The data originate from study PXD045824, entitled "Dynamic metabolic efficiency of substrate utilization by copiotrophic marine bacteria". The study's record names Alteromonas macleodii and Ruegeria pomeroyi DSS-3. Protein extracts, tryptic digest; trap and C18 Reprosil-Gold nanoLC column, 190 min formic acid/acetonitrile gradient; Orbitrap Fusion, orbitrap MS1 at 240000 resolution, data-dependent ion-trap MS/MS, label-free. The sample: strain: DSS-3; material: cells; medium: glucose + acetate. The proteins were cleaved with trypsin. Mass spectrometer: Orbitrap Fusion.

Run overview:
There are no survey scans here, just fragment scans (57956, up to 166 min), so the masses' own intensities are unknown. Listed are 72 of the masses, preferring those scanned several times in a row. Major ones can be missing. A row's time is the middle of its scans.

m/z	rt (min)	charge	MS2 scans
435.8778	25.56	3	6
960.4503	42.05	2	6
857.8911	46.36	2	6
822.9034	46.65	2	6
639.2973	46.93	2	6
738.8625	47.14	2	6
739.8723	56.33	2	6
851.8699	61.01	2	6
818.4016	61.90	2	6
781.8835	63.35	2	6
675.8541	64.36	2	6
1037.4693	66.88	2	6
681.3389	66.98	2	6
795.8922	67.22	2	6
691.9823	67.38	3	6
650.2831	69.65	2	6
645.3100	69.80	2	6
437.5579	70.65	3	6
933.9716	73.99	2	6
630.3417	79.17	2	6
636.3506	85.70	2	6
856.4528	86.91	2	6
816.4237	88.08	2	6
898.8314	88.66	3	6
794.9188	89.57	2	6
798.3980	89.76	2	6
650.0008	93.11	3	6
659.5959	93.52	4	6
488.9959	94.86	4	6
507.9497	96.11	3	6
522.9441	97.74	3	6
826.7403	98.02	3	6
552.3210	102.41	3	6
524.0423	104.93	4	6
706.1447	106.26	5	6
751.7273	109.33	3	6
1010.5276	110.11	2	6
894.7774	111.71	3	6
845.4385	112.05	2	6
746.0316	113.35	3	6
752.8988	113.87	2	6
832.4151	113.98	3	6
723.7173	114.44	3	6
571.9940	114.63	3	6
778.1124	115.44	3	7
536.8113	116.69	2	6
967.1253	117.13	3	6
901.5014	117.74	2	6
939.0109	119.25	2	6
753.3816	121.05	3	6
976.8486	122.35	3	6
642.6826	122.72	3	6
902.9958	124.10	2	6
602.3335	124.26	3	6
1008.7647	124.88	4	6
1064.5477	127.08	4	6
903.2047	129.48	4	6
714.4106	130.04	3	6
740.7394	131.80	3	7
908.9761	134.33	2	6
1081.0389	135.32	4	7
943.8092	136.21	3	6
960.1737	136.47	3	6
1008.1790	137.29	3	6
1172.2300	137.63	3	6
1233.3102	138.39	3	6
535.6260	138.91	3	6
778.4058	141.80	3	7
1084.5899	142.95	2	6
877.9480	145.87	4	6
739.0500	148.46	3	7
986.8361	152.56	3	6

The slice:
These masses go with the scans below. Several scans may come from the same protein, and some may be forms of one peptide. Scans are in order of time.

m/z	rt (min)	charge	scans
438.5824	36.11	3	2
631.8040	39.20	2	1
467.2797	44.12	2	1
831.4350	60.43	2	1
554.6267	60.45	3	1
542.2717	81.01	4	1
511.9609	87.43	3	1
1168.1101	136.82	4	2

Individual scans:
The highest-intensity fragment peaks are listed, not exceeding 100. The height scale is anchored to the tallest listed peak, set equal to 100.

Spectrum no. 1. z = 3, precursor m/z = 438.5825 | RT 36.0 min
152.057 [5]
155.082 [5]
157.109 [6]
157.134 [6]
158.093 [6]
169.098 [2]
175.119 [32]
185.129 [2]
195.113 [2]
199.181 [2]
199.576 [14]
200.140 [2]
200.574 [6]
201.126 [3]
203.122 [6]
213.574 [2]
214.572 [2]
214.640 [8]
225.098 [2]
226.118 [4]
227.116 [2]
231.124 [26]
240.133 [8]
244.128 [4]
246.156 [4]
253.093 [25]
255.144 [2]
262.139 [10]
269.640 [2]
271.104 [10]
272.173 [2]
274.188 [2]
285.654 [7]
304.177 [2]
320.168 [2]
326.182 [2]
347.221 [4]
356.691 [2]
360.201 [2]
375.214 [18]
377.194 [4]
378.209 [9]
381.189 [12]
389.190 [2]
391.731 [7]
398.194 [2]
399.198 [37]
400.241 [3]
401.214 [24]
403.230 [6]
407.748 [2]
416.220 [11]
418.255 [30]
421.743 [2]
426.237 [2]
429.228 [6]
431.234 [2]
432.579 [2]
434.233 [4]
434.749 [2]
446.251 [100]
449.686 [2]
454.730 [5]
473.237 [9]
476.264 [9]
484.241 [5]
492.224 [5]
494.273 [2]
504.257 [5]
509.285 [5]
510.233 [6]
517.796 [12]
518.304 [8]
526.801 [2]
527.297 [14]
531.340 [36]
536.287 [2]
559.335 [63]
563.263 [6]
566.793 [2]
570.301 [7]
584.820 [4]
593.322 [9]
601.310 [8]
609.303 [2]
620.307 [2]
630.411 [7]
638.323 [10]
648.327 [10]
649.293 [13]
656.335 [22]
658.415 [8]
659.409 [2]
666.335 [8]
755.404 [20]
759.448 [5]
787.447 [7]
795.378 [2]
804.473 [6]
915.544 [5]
Interpretation: RFAAIVEKHDK
Conf.: 99%
Labelled peaks:
ion	m/z
y2 +DK	262.14
y3 +H	399.20
y4 +K	527.30
y5 +E	656.34
y6 +V	755.40
y6(2+)	378.21
y7(2+) +I	434.75
b2 +RF	304.18
b3 +A	375.21
b4 +A	446.25
b5 +I	559.34
b7 +VE	787.45
b8 +K	915.54
b9(2+) +H	526.80
y2-H2O	244.13
y3-H2O	381.19
y4-H2O	509.29
y4-H2O(2+)	255.14
y5-H2O	638.32
y7-NH3(2+)	426.24
b4-NH3	429.23
b9-H2O(2+)	517.80
a3	347.22
a4	418.26
a5	531.34
a7	759.45
precursor-H2O(3+)	432.58
int AI-CO	157.13
int AI	185.13
int HD-CO	225.10
int HD	253.09
int VEKH	494.27
int EKHD	510.23

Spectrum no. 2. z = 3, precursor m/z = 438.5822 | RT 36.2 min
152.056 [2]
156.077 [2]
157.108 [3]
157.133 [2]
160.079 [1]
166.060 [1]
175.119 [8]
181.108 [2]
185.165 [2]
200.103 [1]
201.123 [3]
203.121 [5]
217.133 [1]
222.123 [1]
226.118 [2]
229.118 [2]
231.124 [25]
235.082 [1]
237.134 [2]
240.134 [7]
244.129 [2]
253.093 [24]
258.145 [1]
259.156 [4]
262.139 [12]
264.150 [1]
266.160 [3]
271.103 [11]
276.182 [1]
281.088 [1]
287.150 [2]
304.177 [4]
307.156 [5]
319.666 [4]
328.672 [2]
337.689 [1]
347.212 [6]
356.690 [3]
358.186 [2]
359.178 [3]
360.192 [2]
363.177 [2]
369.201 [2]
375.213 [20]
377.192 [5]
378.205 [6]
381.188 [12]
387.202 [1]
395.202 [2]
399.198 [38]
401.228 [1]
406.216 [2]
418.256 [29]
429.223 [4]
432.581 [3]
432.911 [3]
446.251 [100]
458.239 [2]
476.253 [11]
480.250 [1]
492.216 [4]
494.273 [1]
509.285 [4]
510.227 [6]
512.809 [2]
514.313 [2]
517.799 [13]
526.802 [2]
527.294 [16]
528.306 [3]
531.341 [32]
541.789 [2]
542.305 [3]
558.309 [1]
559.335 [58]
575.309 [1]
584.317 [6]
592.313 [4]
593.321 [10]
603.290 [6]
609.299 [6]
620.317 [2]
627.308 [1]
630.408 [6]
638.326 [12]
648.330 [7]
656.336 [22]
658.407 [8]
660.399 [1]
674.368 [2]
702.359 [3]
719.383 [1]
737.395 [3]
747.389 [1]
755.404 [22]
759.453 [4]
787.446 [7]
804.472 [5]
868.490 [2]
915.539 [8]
Same precursor as scan 1 and at about the same time. Recurring here: that scan's b8, b9(2+), y2, y3, y4, y5, y6 and y6(2+).
Interpretation: RFAAIVEKHDK
Conf.: 99%
Labelled peaks:
ion	m/z
y2 +DK	262.14
y3 +H	399.20
y3(2+)	200.10
y4 +K	527.29
y4(2+)	264.15
y5 +E	656.34
y5(2+)	328.67
y6 +V	755.40
y6(2+)	378.21
y7 +I	868.49
b2 +RF	304.18
b3 +A	375.21
b4 +A	446.25
b5 +I	559.34
b6 +V	658.41
b7 +E	787.45
b8 +K	915.54
b9(2+) +H	526.80
b10(2+) +D	584.32
y2-H2O	244.13
y3-H2O	381.19
y4-H2O	509.29
y5-H2O	638.33
y5-H2O(2+)	319.67
y6-H2O	737.40
y6-H2O(2+)	369.20
b2-NH3	287.15
b3-NH3	358.19
b4-NH3	429.22
b5-NH3	542.31
b9-H2O(2+)	517.80
b10-H2O(2+)	575.31
a2	276.18
a4	418.26
a5	531.34
a6	630.41
a7	759.45
precursor-H2O(3+)	432.58
precursor-NH3(3+)	432.91
int VE-CO	201.12
int VE	229.12
int EK-H2O	240.13
int HD	253.09
int EK	258.15
int KH	266.16
int EKH-H2O	377.19
int EKH	395.20
int VEKH	494.27
int EKHD	510.23

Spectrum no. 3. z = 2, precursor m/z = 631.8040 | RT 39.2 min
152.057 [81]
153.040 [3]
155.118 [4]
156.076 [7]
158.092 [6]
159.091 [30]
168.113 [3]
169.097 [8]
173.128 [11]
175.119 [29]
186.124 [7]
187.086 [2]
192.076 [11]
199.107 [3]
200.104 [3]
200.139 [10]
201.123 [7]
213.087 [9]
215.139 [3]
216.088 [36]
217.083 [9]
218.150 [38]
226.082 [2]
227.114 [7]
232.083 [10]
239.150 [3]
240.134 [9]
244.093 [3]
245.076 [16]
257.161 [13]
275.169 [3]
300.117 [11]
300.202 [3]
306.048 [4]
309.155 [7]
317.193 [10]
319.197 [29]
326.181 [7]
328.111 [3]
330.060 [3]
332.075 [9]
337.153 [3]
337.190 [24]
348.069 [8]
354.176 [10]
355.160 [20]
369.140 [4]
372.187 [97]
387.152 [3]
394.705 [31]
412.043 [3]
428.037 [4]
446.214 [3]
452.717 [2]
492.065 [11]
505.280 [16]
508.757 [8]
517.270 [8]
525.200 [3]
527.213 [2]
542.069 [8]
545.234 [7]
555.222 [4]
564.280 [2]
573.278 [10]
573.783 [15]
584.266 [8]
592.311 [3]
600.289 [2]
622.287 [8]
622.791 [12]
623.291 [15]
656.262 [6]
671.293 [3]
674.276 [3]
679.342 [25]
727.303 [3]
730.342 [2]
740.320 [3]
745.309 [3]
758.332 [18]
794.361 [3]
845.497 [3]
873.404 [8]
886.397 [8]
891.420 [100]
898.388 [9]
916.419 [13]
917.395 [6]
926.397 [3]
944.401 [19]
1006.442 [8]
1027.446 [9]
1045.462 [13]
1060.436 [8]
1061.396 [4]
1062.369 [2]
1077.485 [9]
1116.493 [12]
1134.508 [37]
Interpretation: KGADPDSSWTAK
Conf.: 99%
Labelled peaks:
ion	m/z
y2 +AK	218.15
y3 +T	319.20
y4 +W	505.28
y5 +S	592.31
y6 +S	679.34
y7 +D	794.36
y8 +P	891.42
y8(2+)	446.21
y9 +D	1006.44
y10 +A	1077.49
y11 +G	1134.51
b2 +KG	186.12
b3 +A	257.16
b4 +D	372.19
b6 +PD	584.27
b7 +S	671.29
b8 +S	758.33
b9 +W	944.40
b10 +T	1045.46
b11 +A	1116.49
y2-H2O	200.14
y2-NH3	201.12
y8-H2O	873.40
b2-H2O	168.11
b2-NH3	169.10
b3-H2O	239.15
b3-NH3	240.13
b4-H2O	354.18
b4-NH3	355.16
b8-H2O	740.32
b9-H2O	926.40
b10-H2O	1027.45
a9	916.42
precursor-NH3(2+)	623.29
int DP	213.09
int GAD	244.09
int PDS	300.12
int DPD	328.11
int PDSS	387.15
int PDSSWT	674.28
W immonium	159.09

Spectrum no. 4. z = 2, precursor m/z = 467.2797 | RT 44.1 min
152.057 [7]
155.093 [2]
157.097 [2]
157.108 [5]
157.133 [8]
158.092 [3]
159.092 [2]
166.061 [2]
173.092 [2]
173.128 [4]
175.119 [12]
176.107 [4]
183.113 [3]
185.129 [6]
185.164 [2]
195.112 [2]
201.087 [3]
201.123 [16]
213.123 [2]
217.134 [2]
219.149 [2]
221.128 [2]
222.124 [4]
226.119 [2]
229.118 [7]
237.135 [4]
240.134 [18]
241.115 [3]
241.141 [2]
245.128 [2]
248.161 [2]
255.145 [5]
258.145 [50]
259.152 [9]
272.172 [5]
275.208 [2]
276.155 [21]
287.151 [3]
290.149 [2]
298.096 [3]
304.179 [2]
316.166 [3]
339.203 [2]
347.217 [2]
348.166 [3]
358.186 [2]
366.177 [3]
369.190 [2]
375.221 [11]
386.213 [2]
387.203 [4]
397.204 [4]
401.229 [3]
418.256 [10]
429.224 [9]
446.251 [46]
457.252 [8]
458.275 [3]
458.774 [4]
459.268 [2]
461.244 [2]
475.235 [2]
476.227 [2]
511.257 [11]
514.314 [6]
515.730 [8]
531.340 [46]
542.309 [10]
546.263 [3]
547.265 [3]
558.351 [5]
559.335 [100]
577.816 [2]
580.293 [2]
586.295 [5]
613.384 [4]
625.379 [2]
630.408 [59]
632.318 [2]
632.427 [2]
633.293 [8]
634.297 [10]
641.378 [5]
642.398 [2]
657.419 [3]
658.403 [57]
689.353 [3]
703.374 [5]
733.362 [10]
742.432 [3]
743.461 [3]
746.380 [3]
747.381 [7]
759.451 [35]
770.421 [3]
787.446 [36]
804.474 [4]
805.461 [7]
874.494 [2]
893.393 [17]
Relative to scan 2, the neutral mass is about 380.18 Da lighter. Recurring here: scan 2's b2, b4, b5, b6 and b7. Moved by the same mass: scan 2's y5 to 276.16 (y2 here).
Interpretation: RFAAIVEK
Conf.: 99%
Labelled peaks:
ion	m/z
y2 +EK	276.16
b2 +RF	304.18
b4 +AA	446.25
b5 +I	559.34
b6 +V	658.40
b7 +E	787.45
y2-H2O	258.15
b2-NH3	287.15
b3-NH3	358.19
b4-NH3	429.22
b5-NH3	542.31
b6-NH3	641.38
b7-NH3	770.42
a3	347.22
a4	418.26
a5	531.34
a6	630.41
a7	759.45
precursor-H2O(2+)	458.28
int AI-CO	157.13
int AI	185.13
int VE-CO	201.12
int VE	229.12
int FAA	290.15

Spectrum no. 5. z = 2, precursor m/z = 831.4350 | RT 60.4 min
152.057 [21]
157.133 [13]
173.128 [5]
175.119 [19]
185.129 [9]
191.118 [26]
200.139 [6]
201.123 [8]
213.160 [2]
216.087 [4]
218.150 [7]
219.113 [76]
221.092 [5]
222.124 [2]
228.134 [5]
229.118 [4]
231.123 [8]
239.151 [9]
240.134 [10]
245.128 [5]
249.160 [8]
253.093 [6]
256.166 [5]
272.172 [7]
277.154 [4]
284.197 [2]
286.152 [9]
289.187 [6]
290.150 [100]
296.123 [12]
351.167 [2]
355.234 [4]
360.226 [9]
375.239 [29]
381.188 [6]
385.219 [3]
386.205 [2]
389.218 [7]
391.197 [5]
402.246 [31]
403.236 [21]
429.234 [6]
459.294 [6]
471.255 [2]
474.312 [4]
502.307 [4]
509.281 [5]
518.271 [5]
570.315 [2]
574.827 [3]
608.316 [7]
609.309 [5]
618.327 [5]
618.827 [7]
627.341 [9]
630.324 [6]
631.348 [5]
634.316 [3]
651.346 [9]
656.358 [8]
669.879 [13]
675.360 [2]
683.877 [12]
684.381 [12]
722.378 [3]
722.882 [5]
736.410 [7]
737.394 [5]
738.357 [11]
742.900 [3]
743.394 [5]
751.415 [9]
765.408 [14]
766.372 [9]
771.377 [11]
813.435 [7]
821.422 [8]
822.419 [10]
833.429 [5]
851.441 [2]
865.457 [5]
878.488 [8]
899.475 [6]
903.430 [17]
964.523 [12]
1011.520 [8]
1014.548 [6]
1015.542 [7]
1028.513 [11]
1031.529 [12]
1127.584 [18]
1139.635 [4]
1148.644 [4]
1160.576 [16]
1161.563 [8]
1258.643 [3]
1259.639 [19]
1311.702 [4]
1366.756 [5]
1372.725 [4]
Interpretation: FAAIVEKHDKNLYGG
Conf.: 99%
Labelled peaks:
ion	m/z
y3 +YGG	296.12
y6 +KNL	651.35
y7 +D	766.37
y8 +H	903.43
y9 +K	1031.53
y10 +E	1160.58
y11 +V	1259.64
y11(2+)	630.32
y12 +I	1372.73
y13(2+) +A	722.38
b2 +FA	219.11
b3 +A	290.15
b4 +I	403.24
b5 +V	502.31
b6 +E	631.35
b9 +KHD	1011.52
b10 +K	1139.64
b10(2+)	570.32
b11(2+) +N	627.34
b12 +L	1366.76
b12(2+)	683.88
b13(2+) +Y	765.41
y4-H2O	391.20
y6-NH3	634.32
b4-H2O	385.22
b8-H2O	878.49
b11-H2O(2+)	618.33
b11-NH3(2+)	618.83
b12-NH3(2+)	675.36
a2	191.12
a4	375.24
precursor-H2O(2+)	822.42
int AI-CO	157.13
int AI	185.13
int NL-CO	200.14
int VE-CO	201.12
int IV	213.16
int YG	221.09
int NL	228.13
int VE	229.12
int LY-CO	249.16
int HD	253.09
int AAI	256.17
int LY	277.15
int AIV	284.20
int AAIV	355.23
int KHD	381.19
int DKNL	471.26
int KHDK	509.28
b12(2+) 13C	684.38
Another precursor seems to contribute: QKEMQGQADAIVAAAK, charge 2, m/z 829.93; its peaks: y2 218.15, y3 289.19, y4 360.23, b3 386.21, y5 459.29

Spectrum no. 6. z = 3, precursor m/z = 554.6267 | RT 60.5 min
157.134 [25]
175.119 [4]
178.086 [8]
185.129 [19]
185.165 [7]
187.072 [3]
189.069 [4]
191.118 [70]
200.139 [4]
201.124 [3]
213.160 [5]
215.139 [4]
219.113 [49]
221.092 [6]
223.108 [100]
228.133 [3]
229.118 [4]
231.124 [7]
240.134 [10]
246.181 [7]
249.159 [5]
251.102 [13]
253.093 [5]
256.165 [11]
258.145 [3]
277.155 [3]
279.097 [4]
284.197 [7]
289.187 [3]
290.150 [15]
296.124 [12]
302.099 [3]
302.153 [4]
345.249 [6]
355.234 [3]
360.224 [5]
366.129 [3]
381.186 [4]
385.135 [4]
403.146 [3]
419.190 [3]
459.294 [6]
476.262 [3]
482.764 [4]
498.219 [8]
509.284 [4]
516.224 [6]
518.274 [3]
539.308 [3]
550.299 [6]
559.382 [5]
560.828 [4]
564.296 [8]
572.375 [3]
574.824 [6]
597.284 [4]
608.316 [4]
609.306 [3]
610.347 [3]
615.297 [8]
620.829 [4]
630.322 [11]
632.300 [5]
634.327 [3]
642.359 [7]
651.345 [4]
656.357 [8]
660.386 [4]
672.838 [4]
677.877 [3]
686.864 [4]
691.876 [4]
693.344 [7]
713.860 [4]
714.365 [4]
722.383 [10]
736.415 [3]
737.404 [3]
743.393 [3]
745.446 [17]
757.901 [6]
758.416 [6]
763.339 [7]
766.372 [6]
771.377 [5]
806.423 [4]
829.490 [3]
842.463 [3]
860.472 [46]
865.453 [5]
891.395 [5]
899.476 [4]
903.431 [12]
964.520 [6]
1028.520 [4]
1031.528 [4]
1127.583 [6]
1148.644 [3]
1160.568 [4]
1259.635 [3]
Same neutral mass as scan 5, at another charge and at about the same time. Shared peaks include scan 5's y6, y7, y8, y9, y10, y11, y11(2+) and y13(2+).
Interpretation: FAAIVEKHDKNLYGG
Conf.: 99%
Labelled peaks:
ion	m/z
y3 +YGG	296.12
y6 +KNL	651.35
y7 +D	766.37
y8 +H	903.43
y9 +K	1031.53
y10 +E	1160.57
y11 +V	1259.64
y11(2+)	630.32
y12(2+) +I	686.86
y13(2+) +A	722.38
y14(2+) +A	757.90
b2 +FA	219.11
b3 +A	290.15
a2	191.12
int AAI	256.17
int AIV	284.20
int AAIV	355.23
int KHD	381.19
int KHDK	509.28
Another precursor seems to contribute: QKEMQGQADAIVAAAK, charge 3, m/z 553.62; its peaks: y3 289.19, y4 360.22, y5 459.29, y6 572.38

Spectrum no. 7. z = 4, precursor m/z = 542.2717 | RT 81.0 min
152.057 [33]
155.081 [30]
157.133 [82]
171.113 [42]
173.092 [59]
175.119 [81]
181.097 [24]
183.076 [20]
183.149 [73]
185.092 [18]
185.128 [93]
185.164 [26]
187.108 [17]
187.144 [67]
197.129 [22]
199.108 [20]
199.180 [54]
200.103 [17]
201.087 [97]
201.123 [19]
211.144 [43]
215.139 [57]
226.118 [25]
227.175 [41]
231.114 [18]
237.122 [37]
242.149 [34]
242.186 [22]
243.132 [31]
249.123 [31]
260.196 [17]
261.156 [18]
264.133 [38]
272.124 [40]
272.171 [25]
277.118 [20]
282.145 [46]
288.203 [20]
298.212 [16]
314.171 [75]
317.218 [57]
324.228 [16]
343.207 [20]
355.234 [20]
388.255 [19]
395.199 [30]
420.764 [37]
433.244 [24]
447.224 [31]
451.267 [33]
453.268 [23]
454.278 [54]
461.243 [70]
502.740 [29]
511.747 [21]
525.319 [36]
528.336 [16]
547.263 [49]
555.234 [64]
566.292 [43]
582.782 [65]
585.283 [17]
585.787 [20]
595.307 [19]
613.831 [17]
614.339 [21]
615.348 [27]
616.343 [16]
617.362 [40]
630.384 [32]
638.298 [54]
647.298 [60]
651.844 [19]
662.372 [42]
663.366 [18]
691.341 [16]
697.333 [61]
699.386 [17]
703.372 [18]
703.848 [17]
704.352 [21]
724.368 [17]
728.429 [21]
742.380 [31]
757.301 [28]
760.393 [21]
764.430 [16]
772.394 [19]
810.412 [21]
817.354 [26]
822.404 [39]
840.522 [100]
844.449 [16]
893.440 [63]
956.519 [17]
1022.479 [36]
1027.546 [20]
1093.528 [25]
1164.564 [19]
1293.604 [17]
Interpretation: LAEFPTTIEAAEAC(cam)HAHGIK
Conf.: 99%
Labelled peaks:
ion	m/z
y2 +IK	260.20
y3 +G	317.22
y4 +H	454.28
y5 +A	525.32
y6 +H	662.37
y7 +C(cam)	822.40
y8 +A	893.44
y8(2+)	447.22
y9 +E	1022.48
y9(2+)	511.75
y10 +A	1093.53
y10(2+)	547.26
y11 +A	1164.56
y11(2+)	582.78
y12 +E	1293.60
y12(2+)	647.30
y13(2+) +I	703.85
b2 +LA	185.13
b3 +E	314.17
b4 +F	461.24
b7 +PTT	760.39
y2-H2O	242.19
y9-H2O(2+)	502.74
y12-H2O(2+)	638.30
b7-H2O	742.38
a2	157.13
a4	433.24
int EAA	272.12
y13(2+) 13C	704.35
Another precursor seems to contribute: NMNRETALMDIYR, charge 3, m/z 542.93; its peaks: y1 175.12, y3 451.27, y4 566.29, y5 697.33, y6 810.41

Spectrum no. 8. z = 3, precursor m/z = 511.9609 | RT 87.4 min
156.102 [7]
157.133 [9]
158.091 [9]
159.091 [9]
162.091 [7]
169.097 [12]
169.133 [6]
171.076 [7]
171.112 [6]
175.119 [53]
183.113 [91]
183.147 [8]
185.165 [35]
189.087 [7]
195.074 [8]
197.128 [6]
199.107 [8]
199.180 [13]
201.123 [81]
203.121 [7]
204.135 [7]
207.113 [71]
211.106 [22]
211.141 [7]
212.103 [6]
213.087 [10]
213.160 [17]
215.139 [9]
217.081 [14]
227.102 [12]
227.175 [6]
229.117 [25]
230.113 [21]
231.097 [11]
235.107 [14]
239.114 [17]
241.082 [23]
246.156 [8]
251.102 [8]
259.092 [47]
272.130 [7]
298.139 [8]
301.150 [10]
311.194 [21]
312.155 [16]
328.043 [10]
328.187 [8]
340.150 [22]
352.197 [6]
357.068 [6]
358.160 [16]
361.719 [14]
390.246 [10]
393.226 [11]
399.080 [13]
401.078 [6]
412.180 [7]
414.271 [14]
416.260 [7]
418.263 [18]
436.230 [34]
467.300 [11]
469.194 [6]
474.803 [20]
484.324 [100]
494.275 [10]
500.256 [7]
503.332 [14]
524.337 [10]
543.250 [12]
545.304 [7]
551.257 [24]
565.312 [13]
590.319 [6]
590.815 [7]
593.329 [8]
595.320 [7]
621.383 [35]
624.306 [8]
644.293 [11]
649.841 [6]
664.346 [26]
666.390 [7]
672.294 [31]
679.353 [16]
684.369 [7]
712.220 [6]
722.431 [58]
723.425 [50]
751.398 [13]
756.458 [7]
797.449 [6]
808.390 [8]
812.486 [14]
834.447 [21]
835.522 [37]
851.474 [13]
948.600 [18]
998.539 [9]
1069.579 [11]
Interpretation: EVEEVLLTHPLVR
Conf.: 99%
Labelled peaks:
ion	m/z
y1 +R	175.12
y4 +PLV	484.32
y5 +H	621.38
y5(2+)	311.19
y6 +T	722.43
y6(2+)	361.72
y7 +L	835.52
y7(2+)	418.26
y8 +L	948.60
y8(2+)	474.80
y9(2+) +V	524.34
b2 +EV	229.12
b3 +E	358.16
y1-NH3	158.09
y4-NH3	467.30
b2-H2O	211.11
b3-H2O	340.15
b4-H2O	469.19
a2	201.12
int LTH	352.20
Another precursor seems to contribute: SFTQAFQGYISRK, charge 3, m/z 511.60; its peaks: b2 235.11, y3 390.25, y4 503.33, y5 666.39, y7 851.47, y8 998.54, y9 1069.58

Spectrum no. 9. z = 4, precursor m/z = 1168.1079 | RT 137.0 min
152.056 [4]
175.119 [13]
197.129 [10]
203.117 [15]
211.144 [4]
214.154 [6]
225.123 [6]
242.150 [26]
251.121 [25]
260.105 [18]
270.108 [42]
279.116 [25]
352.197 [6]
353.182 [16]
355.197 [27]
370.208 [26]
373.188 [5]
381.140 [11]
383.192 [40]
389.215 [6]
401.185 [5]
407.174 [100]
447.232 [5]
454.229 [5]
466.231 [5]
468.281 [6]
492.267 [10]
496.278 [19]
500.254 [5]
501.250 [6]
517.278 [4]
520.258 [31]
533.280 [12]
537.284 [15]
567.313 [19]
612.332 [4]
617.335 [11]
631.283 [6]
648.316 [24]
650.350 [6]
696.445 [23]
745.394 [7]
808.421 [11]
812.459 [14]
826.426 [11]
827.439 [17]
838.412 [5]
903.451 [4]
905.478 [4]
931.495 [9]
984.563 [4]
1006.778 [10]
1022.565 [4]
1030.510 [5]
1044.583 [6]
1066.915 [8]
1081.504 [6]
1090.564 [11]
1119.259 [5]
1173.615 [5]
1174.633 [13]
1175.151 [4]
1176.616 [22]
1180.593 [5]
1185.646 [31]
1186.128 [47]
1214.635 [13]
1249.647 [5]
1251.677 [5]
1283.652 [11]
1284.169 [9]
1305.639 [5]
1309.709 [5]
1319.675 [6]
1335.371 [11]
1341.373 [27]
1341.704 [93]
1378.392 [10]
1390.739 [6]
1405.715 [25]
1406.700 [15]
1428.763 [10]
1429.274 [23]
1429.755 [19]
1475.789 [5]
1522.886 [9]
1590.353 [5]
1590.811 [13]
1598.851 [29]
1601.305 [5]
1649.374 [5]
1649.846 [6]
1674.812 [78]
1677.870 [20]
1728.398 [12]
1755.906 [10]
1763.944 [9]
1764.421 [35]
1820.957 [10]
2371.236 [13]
Interpretation: unidentified

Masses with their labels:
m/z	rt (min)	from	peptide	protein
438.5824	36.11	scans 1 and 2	RFAAIVEKHDK	Uncharacterized protein (Q5LN87)
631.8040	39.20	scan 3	KGADPDSSWTAK	hisE
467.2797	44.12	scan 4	RFAAIVEK	Uncharacterized protein (Q5LN87)
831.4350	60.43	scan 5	FAAIVEKHDKNLYGG	Uncharacterized protein (Q5LN87)
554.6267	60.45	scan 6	FAAIVEKHDKNLYGG	Uncharacterized protein (Q5LN87)
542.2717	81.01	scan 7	LAEFPTTIEAAEAC(cam)HAHGIK	phnM
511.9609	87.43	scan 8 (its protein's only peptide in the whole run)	EVEEVLLTHPLVR	AMP-binding enzyme (Q5LUN9) (rests on one peptide)
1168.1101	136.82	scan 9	unlabelled	-

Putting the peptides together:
- Scans 1, 2, 4, 5 and 6: 3 peptides of Uncharacterized protein (SPO3325, Q5LN87). These scans cover residues 344-359 of its 359 residues.